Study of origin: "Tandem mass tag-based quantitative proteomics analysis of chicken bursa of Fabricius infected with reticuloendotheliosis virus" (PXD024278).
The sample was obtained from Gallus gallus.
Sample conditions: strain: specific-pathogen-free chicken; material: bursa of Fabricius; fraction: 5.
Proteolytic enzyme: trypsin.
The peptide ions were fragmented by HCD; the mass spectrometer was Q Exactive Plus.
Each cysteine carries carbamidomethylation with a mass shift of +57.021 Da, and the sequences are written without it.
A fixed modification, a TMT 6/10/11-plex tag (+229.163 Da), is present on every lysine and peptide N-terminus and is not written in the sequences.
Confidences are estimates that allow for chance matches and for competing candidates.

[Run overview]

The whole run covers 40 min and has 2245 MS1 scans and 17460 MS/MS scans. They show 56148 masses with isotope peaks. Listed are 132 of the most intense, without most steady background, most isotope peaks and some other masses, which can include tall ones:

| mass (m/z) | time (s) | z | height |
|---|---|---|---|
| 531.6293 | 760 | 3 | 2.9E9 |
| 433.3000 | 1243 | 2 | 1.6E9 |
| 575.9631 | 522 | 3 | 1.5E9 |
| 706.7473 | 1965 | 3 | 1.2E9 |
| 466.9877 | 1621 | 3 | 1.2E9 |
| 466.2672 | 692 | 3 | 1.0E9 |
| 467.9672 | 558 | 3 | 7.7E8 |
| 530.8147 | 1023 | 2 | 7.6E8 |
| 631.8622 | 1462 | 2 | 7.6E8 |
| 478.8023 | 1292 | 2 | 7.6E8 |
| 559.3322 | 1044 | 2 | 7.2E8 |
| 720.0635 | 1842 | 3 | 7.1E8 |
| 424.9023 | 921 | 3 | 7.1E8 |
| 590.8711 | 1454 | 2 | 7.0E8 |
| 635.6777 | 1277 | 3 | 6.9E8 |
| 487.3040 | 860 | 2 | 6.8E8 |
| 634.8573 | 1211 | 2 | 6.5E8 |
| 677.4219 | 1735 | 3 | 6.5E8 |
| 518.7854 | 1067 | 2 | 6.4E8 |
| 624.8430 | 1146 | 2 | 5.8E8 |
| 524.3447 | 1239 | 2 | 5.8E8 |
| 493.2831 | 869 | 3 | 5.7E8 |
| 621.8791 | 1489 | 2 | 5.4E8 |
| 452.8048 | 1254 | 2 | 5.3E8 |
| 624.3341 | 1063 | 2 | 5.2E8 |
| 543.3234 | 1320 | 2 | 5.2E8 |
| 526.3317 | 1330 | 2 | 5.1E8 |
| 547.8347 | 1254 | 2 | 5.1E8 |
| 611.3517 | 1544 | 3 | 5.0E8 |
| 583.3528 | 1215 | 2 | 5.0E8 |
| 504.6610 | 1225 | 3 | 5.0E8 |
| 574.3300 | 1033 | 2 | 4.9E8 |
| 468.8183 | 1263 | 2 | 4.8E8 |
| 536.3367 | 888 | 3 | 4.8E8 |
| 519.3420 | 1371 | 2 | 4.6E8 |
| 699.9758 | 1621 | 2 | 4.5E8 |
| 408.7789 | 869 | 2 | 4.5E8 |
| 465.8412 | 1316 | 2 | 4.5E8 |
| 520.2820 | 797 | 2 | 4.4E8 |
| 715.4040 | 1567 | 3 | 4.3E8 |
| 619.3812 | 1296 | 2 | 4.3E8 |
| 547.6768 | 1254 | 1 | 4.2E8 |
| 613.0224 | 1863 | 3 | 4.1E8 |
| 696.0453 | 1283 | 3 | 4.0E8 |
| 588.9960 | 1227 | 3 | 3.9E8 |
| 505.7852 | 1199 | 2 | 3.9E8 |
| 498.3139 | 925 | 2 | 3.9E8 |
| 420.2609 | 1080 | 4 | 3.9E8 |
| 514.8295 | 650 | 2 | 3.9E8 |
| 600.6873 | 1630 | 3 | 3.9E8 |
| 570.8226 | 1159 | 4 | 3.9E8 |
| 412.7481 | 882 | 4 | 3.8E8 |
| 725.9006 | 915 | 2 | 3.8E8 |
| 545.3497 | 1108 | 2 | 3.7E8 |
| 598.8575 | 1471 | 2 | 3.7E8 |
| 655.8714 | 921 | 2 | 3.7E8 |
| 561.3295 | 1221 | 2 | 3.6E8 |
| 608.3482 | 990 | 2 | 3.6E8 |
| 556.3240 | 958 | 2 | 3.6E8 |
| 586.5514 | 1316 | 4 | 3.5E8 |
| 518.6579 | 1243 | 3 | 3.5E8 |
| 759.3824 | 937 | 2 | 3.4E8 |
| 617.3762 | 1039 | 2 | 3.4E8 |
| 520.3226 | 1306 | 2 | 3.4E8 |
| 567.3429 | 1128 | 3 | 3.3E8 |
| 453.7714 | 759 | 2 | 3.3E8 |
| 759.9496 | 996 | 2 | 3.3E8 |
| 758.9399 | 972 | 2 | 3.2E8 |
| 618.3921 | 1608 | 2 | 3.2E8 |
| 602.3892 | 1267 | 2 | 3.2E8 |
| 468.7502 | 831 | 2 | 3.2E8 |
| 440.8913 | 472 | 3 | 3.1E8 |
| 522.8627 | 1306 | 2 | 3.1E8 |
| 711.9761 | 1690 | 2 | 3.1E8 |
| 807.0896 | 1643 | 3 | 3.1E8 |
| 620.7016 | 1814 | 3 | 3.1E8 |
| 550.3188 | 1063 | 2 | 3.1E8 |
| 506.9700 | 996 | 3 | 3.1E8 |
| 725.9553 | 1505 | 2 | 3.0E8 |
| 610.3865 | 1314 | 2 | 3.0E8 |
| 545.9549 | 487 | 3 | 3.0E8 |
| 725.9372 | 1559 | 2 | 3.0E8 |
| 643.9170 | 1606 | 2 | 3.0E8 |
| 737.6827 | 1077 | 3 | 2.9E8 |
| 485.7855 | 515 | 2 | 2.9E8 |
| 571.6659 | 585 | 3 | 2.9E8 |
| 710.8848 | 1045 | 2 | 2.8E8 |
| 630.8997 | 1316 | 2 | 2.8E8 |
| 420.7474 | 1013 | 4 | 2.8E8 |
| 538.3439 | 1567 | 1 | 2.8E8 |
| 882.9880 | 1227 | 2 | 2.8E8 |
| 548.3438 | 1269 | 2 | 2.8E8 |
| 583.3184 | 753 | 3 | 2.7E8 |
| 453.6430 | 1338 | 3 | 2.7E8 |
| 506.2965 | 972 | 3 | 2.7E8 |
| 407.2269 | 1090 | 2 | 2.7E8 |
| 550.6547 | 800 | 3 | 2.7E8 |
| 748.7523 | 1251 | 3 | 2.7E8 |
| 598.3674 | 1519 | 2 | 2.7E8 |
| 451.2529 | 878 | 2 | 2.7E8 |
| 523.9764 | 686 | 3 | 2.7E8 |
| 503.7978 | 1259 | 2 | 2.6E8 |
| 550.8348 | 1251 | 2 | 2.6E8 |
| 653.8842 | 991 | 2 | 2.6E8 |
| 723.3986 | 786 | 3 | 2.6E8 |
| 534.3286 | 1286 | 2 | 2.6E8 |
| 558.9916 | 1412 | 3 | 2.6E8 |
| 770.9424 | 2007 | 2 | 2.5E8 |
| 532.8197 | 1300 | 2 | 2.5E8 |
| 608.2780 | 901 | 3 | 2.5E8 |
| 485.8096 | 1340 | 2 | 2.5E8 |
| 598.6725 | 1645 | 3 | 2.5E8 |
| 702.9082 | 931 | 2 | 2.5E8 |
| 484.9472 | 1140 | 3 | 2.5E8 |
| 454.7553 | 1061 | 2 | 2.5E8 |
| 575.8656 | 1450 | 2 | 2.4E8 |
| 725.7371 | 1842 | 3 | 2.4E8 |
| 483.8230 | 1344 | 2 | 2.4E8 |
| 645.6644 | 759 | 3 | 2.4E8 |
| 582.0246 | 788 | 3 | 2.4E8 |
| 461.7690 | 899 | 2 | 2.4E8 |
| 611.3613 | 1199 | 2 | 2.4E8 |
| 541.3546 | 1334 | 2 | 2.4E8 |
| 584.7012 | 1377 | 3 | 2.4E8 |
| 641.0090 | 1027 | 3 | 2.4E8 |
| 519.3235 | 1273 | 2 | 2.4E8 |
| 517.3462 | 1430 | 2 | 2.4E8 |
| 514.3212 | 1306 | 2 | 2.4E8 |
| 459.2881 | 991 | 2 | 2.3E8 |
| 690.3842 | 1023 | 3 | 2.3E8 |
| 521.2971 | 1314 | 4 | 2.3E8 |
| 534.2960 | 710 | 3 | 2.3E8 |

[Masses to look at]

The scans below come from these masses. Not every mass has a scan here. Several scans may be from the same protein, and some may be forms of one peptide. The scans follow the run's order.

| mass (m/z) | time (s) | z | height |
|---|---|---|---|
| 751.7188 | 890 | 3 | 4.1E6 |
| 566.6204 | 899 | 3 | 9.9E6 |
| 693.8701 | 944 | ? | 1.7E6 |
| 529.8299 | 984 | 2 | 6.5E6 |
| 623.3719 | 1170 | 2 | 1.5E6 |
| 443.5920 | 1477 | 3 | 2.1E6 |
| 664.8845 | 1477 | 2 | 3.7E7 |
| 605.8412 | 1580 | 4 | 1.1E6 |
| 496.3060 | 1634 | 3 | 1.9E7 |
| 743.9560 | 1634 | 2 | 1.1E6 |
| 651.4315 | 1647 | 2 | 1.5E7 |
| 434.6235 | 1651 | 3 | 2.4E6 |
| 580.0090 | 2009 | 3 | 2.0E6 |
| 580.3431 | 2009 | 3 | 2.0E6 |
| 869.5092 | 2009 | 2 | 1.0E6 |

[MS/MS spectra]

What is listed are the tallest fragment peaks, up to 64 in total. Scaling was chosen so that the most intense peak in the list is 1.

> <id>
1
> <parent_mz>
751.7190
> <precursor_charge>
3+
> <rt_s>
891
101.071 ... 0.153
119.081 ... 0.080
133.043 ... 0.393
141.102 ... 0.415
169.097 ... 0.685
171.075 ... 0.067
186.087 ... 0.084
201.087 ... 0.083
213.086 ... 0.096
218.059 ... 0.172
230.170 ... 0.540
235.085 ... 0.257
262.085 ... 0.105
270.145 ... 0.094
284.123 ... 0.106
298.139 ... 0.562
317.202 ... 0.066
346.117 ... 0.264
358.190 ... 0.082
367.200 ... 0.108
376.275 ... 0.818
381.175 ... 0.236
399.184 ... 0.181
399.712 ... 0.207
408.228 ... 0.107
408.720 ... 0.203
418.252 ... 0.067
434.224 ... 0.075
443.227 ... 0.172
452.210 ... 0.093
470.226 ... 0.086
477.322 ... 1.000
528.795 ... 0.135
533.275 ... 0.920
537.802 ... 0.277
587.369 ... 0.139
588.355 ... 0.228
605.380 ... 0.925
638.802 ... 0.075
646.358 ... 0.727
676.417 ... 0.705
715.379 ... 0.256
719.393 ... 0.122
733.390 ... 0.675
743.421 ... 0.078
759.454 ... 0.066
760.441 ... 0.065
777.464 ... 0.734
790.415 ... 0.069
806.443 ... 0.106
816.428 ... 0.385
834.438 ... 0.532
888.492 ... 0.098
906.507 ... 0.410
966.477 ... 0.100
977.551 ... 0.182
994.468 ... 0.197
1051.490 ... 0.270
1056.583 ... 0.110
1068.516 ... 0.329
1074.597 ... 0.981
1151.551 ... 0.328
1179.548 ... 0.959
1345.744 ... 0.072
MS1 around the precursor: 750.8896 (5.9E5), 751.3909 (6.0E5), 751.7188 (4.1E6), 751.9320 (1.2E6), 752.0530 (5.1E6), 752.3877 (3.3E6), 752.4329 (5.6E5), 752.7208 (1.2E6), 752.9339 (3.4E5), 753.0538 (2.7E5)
Identified fragments:
| m/z | ion |
|---|---|
| 376.275 | y1 |
| 477.322 | y2 |
| 605.380 | y3 |
| 676.417 | y4 |
| 777.464 | y5 |
| 906.507 | y6 |
| 977.551 | y7 |
| 1074.597 | y8 |
| 537.802 | y8++ |
| 317.202 | b1 |
| 418.252 | b2 |
| 533.275 | b3 |
| 646.358 | b4 |
| 733.390 | b5 |
| 834.438 | b6 |
| 994.468 | b7 |
| 1051.490 | b8 |
| 1179.548 | b9 |
| 587.369 | y3-H2O |
| 588.355 | y3-NH3 |
| 759.454 | y5-H2O |
| 760.441 | y5-NH3 |
| 888.492 | y6-H2O |
| 1056.583 | y8-H2O |
| 528.795 | y8-H2O++ |
| 715.379 | b5-H2O |
| 816.428 | b6-H2O |
| 806.443 | a6 |
| 966.477 | a7 |
| 1151.551 | a9 |
| 141.102 | internal PA-CO |
| 169.097 | internal PA |
| 186.087 | internal GQ |
| 201.087 | internal AE |
| 218.059 | internal CG |
| 262.085 | internal TC |
| 298.139 | internal PAE |
| 346.117 | internal CGQ |
| 399.184 | internal PAET |
| 470.226 | internal PAETA |
| 101.071 | imm(Q) |
| 133.043 | imm(C(cam)) |
| 230.170 | cleaved tag |
Likeliest peptide: STDLSTCGQPAETAQTK
Probability correct: 99%

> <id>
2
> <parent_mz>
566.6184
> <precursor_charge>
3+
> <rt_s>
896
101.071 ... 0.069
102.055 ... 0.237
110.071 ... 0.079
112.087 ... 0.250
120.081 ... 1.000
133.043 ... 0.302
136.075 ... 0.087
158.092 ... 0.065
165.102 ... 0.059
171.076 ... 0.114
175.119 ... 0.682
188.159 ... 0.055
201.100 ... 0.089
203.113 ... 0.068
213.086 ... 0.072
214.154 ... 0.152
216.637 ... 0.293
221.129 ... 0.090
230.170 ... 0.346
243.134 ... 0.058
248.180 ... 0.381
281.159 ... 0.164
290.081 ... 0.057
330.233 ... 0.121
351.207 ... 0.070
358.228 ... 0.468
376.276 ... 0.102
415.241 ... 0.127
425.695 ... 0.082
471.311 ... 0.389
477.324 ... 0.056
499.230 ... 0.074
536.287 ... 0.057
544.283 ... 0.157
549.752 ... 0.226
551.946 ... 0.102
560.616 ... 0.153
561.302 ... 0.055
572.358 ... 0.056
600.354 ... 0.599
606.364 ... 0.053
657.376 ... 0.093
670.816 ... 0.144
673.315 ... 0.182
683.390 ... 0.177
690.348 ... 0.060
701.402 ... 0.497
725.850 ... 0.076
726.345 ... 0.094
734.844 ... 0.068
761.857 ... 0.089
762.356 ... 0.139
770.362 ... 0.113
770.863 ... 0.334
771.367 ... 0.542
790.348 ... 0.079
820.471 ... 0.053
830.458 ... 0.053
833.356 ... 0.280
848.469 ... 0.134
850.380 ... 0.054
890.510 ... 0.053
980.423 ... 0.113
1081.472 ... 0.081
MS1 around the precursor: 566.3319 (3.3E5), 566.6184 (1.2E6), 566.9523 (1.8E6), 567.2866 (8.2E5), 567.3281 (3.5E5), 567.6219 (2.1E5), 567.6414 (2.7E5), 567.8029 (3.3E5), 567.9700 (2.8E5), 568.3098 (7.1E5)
Identified fragments:
| m/z | ion |
|---|---|
| 175.119 | y1 |
| 216.637 | y3++ |
| 281.159 | y4++ |
| 690.348 | y5 |
| 850.380 | y6 |
| 425.695 | y6++ |
| 499.230 | y7++ |
| 549.752 | y8++ |
| 670.816 | y10++ |
| 358.228 | b1 |
| 471.311 | b2 |
| 600.354 | b3 |
| 701.402 | b4 |
| 848.469 | b5 |
| 158.092 | y1-NH3 |
| 415.241 | y3-NH3 |
| 544.283 | y4-NH3 |
| 833.356 | y6-NH3 |
| 980.423 | y7-NH3 |
| 1081.472 | y8-NH3 |
| 683.390 | b4-H2O |
| 830.458 | b5-H2O |
| 330.233 | a1 |
| 572.358 | a3 |
| 820.471 | a5 |
| 560.616 | precursor-H2O+++ |
| 243.134 | internal LE |
| 290.081 | internal CE |
| 101.071 | imm(Q) |
| 102.055 | imm(E) |
| 112.087 | imm(R-NH3) |
| 120.081 | imm(F) |
| 133.043 | imm(C(cam)) |
| 230.170 | cleaved tag |
Likeliest peptide: QLETFCEETRR
Probability correct: 99%

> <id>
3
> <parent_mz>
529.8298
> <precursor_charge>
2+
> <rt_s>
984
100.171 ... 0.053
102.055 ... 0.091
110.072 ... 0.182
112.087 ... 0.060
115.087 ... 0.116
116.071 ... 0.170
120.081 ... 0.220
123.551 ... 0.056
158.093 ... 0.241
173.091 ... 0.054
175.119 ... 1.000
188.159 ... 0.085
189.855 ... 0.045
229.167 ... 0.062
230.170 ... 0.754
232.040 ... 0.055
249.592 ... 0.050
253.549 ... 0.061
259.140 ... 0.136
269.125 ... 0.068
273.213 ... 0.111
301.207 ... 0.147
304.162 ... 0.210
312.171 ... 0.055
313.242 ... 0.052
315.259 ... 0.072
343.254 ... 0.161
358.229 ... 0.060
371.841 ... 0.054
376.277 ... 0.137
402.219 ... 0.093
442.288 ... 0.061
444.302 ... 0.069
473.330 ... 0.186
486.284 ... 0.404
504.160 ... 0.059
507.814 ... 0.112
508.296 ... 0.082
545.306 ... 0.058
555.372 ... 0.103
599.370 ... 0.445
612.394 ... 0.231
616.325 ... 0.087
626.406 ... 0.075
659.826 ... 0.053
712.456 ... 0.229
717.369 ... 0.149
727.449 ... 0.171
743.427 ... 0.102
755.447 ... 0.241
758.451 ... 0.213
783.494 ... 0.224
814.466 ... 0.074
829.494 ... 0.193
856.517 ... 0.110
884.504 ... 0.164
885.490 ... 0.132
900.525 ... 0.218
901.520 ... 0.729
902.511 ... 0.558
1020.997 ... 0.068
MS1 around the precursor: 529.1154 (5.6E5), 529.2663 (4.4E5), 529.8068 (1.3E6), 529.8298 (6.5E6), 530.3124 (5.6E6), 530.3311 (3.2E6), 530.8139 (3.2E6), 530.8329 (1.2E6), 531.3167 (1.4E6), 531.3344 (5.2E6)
Identified fragments:
| m/z | ion |
|---|---|
| 175.119 | y1 |
| 758.451 | y7 |
| 301.207 | b1 |
| 358.229 | b2 |
| 486.284 | b3 |
| 599.370 | b4 |
| 712.456 | b5 |
| 783.494 | b6 |
| 158.093 | y1-NH3 |
| 259.140 | y2-NH3 |
| 273.213 | a1 |
| 112.087 | imm(R-NH3) |
| 230.170 | cleaved tag |
Likeliest peptide: AGQLLATR
Probability correct: 90%

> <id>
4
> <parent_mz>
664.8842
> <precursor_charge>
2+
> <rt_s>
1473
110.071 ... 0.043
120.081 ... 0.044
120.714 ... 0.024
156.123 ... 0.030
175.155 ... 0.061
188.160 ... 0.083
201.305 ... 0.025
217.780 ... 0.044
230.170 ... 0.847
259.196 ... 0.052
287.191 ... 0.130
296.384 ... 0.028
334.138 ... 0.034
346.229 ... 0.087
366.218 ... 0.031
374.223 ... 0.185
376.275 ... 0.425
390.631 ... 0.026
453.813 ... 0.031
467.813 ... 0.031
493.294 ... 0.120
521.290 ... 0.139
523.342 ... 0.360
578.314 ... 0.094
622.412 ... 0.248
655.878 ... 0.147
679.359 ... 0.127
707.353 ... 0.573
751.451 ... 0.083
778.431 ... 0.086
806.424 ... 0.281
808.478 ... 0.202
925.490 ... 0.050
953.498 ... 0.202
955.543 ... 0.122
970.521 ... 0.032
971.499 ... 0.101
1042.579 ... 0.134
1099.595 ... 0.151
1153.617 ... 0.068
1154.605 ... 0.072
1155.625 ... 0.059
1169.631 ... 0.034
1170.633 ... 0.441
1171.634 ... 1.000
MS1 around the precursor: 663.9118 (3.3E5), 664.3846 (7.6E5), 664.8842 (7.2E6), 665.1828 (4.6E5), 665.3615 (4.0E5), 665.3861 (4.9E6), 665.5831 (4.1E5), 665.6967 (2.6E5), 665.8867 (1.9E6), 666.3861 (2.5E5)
Identified fragments:
| m/z | ion |
|---|---|
| 376.275 | y1 |
| 523.342 | y2 |
| 622.412 | y3 |
| 751.451 | y4 |
| 808.478 | y5 |
| 955.543 | y6 |
| 1042.579 | y7 |
| 287.191 | b1 |
| 374.223 | b2 |
| 521.290 | b3 |
| 578.314 | b4 |
| 707.353 | b5 |
| 806.424 | b6 |
| 953.498 | b7 |
| 259.196 | a1 |
| 346.229 | a2 |
| 493.294 | a3 |
| 679.359 | a5 |
| 778.431 | a6 |
| 655.878 | precursor-H2O++ |
| 334.138 | internal FGE |
| 120.081 | imm(F) |
| 230.170 | cleaved tag |
Likeliest peptide: GSFGEVFK
Probability correct: 99%

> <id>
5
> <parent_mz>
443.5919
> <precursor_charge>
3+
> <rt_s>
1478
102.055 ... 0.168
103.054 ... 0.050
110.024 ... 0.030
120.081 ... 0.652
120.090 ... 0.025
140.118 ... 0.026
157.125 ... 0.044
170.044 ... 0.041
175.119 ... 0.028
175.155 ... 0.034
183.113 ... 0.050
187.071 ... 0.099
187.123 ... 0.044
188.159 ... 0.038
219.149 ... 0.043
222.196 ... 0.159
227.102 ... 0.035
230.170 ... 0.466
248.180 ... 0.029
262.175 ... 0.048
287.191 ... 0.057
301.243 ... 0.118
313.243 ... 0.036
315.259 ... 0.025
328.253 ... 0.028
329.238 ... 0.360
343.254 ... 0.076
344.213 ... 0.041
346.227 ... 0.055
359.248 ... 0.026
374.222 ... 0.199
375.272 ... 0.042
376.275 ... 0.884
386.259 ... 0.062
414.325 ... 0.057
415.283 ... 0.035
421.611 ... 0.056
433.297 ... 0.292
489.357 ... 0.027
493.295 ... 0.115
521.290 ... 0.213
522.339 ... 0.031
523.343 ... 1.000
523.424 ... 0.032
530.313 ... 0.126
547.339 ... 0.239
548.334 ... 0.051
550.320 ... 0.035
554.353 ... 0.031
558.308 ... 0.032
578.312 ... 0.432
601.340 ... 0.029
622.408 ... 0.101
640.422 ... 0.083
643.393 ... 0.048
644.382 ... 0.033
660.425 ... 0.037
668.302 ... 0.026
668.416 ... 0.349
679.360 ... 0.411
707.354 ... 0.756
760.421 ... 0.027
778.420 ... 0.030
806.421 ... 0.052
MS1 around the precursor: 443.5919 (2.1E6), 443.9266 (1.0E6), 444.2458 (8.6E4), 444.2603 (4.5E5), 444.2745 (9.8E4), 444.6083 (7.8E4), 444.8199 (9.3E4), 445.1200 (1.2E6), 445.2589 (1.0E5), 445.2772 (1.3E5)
Same neutral mass as scan 4, in a different charge state and at about the same time. The peaks in common include that scan's b2, b3, b4, b5, b6, y1, y2 and y3.
Identified fragments:
| m/z | ion |
|---|---|
| 376.275 | y1 |
| 523.343 | y2 |
| 262.175 | y2++ |
| 622.408 | y3 |
| 287.191 | b1 |
| 374.222 | b2 |
| 521.290 | b3 |
| 578.312 | b4 |
| 707.354 | b5 |
| 806.421 | b6 |
| 359.248 | y1-NH3 |
| 346.227 | a2 |
| 493.295 | a3 |
| 550.320 | a4 |
| 679.360 | a5 |
| 187.071 | internal GE |
| 102.055 | imm(E) |
| 120.081 | imm(F) |
| 230.170 | cleaved tag |
Likeliest peptide: GSFGEVFK
Probability correct: 99%

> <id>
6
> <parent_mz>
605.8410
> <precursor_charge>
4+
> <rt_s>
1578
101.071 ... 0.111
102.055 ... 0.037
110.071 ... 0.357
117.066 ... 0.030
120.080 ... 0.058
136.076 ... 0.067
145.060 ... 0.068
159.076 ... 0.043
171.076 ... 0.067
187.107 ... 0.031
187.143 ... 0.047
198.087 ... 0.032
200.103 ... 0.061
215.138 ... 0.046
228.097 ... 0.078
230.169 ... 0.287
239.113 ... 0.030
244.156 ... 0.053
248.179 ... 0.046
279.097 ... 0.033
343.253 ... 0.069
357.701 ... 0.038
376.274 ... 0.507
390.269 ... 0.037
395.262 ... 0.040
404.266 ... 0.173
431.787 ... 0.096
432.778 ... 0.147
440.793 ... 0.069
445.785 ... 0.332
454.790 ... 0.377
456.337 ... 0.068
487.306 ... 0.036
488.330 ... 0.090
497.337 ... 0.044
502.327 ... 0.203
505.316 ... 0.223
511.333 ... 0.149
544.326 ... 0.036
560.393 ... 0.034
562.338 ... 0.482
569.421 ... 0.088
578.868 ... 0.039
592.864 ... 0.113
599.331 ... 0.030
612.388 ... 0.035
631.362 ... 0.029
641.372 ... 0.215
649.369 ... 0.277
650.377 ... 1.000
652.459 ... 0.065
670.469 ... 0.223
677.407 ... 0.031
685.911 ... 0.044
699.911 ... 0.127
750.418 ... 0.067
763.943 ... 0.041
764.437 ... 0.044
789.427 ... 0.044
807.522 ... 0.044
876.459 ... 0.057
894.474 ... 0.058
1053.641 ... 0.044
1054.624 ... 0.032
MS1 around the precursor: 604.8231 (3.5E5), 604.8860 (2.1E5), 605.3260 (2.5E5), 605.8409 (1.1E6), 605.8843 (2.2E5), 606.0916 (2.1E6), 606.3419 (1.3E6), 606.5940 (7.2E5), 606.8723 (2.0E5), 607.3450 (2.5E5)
Identified fragments:
| m/z | ion |
|---|---|
| 376.274 | y1 |
| 505.316 | y2 |
| 562.338 | y3 |
| 649.369 | y4 |
| 750.418 | y5 |
| 894.474 | y7 |
| 343.253 | b1 |
| 456.337 | b2 |
| 569.421 | b3 |
| 670.469 | b4 |
| 807.522 | b5 |
| 404.266 | b5++ |
| 454.790 | b6++ |
| 511.333 | b7++ |
| 592.864 | b8++ |
| 650.377 | b9++ |
| 699.911 | b10++ |
| 763.943 | b11++ |
| 487.306 | y2-H2O |
| 244.156 | y2-H2O++ |
| 544.326 | y3-H2O |
| 631.362 | y4-H2O |
| 789.427 | y6-H2O |
| 876.459 | y7-H2O |
| 652.459 | b4-H2O |
| 395.262 | b5-H2O++ |
| 445.785 | b6-H2O++ |
| 502.327 | b7-H2O++ |
| 641.372 | b9-H2O++ |
| 117.066 | internal SG-CO |
| 145.060 | internal SG |
| 159.076 | internal GT |
| 187.143 | internal LT-CO |
| 215.138 | internal LT |
| 239.113 | internal TH |
| 279.097 | internal YD |
| 101.071 | imm(Q) |
| 102.055 | imm(E) |
| 110.071 | imm(H) |
| 136.076 | imm(Y) |
| 230.169 | cleaved tag |
Likeliest peptide: IILTHTLYDVQSGTSGEK
Probability correct: 99%

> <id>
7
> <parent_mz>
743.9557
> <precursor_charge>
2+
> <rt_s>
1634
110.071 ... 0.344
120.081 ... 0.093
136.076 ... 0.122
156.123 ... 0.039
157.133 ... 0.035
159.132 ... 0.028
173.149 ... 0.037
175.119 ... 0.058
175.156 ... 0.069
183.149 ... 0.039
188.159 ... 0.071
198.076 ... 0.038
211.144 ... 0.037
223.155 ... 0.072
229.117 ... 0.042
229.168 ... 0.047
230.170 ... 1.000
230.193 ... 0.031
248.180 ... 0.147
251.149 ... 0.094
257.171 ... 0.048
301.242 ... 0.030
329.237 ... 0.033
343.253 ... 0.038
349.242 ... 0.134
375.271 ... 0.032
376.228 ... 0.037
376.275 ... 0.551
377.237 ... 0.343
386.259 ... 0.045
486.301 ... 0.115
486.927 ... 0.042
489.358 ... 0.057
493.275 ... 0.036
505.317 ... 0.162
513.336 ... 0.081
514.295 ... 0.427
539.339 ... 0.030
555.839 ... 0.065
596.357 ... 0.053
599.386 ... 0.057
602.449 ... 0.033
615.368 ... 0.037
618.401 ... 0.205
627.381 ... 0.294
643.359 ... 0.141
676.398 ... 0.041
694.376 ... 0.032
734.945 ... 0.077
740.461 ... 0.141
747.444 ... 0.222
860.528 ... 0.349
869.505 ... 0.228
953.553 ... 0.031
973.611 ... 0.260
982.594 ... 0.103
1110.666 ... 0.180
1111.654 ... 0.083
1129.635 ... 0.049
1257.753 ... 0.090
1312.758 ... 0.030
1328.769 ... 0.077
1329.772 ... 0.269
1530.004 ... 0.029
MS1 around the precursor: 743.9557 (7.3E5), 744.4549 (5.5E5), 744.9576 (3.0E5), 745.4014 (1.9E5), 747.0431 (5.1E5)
Identified fragments:
| m/z | ion |
|---|---|
| 376.275 | y1 |
| 505.317 | y2 |
| 618.401 | y3 |
| 747.444 | y4 |
| 860.528 | y5 |
| 973.611 | y6 |
| 1110.666 | y7 |
| 555.839 | y7++ |
| 377.237 | b1 |
| 514.295 | b2 |
| 627.381 | b3 |
| 740.461 | b4 |
| 869.505 | b5 |
| 982.594 | b6 |
| 349.242 | a1 |
| 486.301 | a2 |
| 599.386 | a3 |
| 734.945 | precursor-H2O++ |
| 223.155 | internal HL-CO |
| 251.149 | internal HL |
| 493.275 | internal HLLE |
| 110.071 | imm(H) |
| 120.081 | imm(F) |
| 230.170 | cleaved tag |
Likeliest peptide: FHLLELEK
Probability correct: 99%

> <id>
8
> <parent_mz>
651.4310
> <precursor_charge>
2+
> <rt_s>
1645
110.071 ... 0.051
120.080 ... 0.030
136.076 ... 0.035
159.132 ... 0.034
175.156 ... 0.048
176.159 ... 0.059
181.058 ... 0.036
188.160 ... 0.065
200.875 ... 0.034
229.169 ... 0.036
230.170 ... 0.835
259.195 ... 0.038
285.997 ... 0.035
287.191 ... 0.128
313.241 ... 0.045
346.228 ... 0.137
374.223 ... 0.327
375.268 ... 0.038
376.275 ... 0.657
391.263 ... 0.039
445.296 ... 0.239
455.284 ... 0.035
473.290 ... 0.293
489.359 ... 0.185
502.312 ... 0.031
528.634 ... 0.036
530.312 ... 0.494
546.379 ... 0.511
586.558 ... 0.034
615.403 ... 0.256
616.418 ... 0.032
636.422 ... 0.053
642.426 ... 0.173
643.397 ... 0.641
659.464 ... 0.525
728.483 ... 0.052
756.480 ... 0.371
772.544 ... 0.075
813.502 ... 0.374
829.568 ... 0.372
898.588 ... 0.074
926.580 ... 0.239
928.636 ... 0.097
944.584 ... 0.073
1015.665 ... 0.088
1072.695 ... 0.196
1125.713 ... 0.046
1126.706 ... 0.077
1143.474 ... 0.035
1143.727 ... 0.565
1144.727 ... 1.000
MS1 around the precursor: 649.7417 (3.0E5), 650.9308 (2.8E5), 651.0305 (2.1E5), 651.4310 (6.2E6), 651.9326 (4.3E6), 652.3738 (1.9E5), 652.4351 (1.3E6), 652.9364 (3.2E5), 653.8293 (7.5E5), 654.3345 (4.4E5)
Identified fragments:
| m/z | ion |
|---|---|
| 376.275 | y1 |
| 489.359 | y2 |
| 546.379 | y3 |
| 659.464 | y4 |
| 772.544 | y5 |
| 829.568 | y6 |
| 928.636 | y7 |
| 1015.665 | y8 |
| 287.191 | b1 |
| 374.223 | b2 |
| 473.290 | b3 |
| 530.312 | b4 |
| 643.397 | b5 |
| 756.480 | b6 |
| 813.502 | b7 |
| 926.580 | b8 |
| 455.284 | b3-H2O |
| 259.195 | a1 |
| 346.228 | a2 |
| 445.296 | a3 |
| 615.403 | a5 |
| 728.483 | a6 |
| 898.588 | a8 |
| 642.426 | precursor-H2O++ |
| 230.170 | cleaved tag |
Likeliest peptide: GSVGILGLK
Probability correct: 99%

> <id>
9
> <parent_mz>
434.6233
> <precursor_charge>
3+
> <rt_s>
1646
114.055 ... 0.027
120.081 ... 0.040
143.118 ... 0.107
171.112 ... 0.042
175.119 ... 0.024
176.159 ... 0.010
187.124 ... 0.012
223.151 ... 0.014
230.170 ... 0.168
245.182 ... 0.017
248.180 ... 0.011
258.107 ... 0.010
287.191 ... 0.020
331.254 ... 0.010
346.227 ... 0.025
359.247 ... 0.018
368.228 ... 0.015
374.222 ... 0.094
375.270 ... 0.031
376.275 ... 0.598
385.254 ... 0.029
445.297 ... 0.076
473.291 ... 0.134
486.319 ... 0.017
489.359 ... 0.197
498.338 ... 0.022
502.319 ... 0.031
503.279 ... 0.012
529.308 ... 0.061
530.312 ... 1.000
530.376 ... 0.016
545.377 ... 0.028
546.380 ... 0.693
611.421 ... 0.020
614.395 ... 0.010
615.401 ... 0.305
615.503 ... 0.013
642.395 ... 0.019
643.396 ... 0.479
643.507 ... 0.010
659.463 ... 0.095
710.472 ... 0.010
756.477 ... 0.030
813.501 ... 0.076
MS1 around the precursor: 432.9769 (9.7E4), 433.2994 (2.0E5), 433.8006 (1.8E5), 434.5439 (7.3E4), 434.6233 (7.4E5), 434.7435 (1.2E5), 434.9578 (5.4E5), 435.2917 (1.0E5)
Same neutral mass as scan 8, at another charge and at about the same time. Recurring here: that scan's b4, b5, b6, b7, y1, y2, y3 and y4.
Identified fragments:
| m/z | ion |
|---|---|
| 376.275 | y1 |
| 489.359 | y2 |
| 245.182 | y2++ |
| 546.380 | y3 |
| 659.463 | y4 |
| 287.191 | b1 |
| 374.222 | b2 |
| 473.291 | b3 |
| 530.312 | b4 |
| 643.396 | b5 |
| 756.477 | b6 |
| 813.501 | b7 |
| 359.247 | y1-NH3 |
| 346.227 | a2 |
| 445.297 | a3 |
| 502.319 | a4 |
| 615.401 | a5 |
| 143.118 | internal GI-CO |
| 171.112 | internal GI |
| 230.170 | cleaved tag |
Likeliest peptide: GSVGILGLK
Probability correct: 99%

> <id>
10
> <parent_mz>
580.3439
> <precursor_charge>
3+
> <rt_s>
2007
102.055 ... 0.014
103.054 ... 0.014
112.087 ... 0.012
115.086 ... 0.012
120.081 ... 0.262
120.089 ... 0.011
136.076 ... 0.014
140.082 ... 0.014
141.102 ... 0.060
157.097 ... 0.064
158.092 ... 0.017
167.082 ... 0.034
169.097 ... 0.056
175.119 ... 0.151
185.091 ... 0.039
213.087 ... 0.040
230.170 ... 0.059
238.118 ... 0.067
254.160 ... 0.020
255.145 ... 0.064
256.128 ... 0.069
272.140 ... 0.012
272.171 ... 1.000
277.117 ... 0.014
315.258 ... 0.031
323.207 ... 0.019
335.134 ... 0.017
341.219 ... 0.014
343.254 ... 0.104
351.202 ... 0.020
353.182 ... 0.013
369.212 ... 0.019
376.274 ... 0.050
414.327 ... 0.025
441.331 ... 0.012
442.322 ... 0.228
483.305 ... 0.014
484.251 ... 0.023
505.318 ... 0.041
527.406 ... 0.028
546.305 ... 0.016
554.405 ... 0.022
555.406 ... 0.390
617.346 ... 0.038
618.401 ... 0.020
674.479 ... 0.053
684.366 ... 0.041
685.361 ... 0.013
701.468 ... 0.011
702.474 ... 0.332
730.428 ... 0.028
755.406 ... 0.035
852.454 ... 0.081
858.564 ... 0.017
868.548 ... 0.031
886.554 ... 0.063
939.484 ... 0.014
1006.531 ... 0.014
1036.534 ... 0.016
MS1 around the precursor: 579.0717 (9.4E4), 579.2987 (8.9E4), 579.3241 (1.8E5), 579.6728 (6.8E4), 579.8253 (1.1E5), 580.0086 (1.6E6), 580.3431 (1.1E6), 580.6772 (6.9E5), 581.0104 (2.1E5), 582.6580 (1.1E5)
Identified fragments:
| m/z | ion |
|---|---|
| 175.119 | y1 |
| 272.171 | y2 |
| 484.251 | y4 |
| 684.366 | y6 |
| 755.406 | y7 |
| 852.454 | y8 |
| 939.484 | y9 |
| 1036.534 | y10 |
| 343.254 | b1 |
| 442.322 | b2 |
| 555.406 | b3 |
| 702.474 | b4 |
| 886.554 | b6 |
| 158.092 | y1-NH3 |
| 254.160 | y2-H2O |
| 255.145 | y2-NH3 |
| 868.548 | b6-H2O |
| 315.258 | a1 |
| 414.327 | a2 |
| 527.406 | a3 |
| 674.479 | a4 |
| 858.564 | a6 |
| 141.102 | internal PA-CO |
| 157.097 | internal PS-CO |
| 167.082 | internal PS-H2O |
| 169.097 | internal PA |
| 185.091 | internal PS |
| 213.087 | internal PD |
| 238.118 | internal SPA-H2O |
| 256.128 | internal SPA |
| 353.182 | internal PSPA |
| 369.212 | internal PASL |
| 112.087 | imm(R-NH3) |
| 120.081 | imm(F) |
| 230.170 | cleaved tag |
Likeliest peptide: LVLFPSPASLPDPR isolated at M+1
Probability correct: 99%

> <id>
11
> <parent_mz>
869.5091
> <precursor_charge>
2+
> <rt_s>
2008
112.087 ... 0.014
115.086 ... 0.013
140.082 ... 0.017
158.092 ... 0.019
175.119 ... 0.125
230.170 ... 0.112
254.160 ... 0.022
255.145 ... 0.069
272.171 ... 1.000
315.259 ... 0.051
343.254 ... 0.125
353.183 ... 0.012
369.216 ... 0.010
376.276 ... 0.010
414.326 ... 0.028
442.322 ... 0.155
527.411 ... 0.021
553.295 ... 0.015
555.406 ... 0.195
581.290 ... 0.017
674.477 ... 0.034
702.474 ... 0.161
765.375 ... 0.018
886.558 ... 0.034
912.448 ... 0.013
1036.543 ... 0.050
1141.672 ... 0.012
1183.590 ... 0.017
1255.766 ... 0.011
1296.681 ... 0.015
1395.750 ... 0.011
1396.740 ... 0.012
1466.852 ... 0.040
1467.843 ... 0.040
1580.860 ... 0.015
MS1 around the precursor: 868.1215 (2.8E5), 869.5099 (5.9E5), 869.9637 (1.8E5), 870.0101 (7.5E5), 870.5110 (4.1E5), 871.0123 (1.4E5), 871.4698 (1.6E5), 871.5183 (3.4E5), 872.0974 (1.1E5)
Identified fragments:
| m/z | ion |
|---|---|
| 175.119 | y1 |
| 272.171 | y2 |
| 1036.543 | y10 |
| 1395.750 | y13 |
| 343.254 | b1 |
| 442.322 | b2 |
| 555.406 | b3 |
| 702.474 | b4 |
| 886.558 | b6 |
| 1141.672 | b9 |
| 1466.852 | b12 |
| 158.092 | y1-NH3 |
| 254.160 | y2-H2O |
| 255.145 | y2-NH3 |
| 315.259 | a1 |
| 414.326 | a2 |
| 527.411 | a3 |
| 674.477 | a4 |
| 353.183 | internal PSPA |
| 553.295 | internal PSPASL |
| 581.290 | internal PASLPD |
| 112.087 | imm(R-NH3) |
| 230.170 | cleaved tag |
| 1467.843 | b12 isotope |
Likeliest peptide: LVLFPSPASLPDPR
Probability correct: 99%

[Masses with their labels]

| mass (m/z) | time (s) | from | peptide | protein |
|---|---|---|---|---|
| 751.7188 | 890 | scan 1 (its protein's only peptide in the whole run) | STDLSTCGQPAETAQTK | VNN2 (rests on one peptide) |
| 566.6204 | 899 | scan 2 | QLETFCEETRR | LARS |
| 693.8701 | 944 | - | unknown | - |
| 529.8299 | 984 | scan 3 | AGQLLATR | IRF3 |
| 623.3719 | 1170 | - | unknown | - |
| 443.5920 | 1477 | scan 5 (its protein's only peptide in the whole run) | GSFGEVFK | STK24 (rests on one peptide) |
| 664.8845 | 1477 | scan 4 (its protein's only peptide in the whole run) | GSFGEVFK | STK24 (rests on one peptide) |
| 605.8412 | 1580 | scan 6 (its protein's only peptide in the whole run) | IILTHTLYDVQSGTSGEK | KIF13B (rests on one peptide) |
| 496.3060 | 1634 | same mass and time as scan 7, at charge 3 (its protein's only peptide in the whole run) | FHLLELEK | MEIS2 (rests on one peptide) |
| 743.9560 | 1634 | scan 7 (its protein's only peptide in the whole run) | FHLLELEK | MEIS2 (rests on one peptide) |
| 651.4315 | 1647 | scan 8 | GSVGILGLK | ILKAP |
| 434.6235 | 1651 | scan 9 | GSVGILGLK | ILKAP |
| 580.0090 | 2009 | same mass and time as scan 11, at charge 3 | LVLFPSPASLPDPR | IRF3 |
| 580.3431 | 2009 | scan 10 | LVLFPSPASLPDPR isolated at M+1 | IRF3 |
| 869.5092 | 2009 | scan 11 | LVLFPSPASLPDPR | IRF3 |

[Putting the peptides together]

- Scans 3, 10 and 11: 2 peptides of Interferon regulatory factor 3 (IRF3, Q90643). These scans cover residues 323-336 and 356-363 of its 491 residues.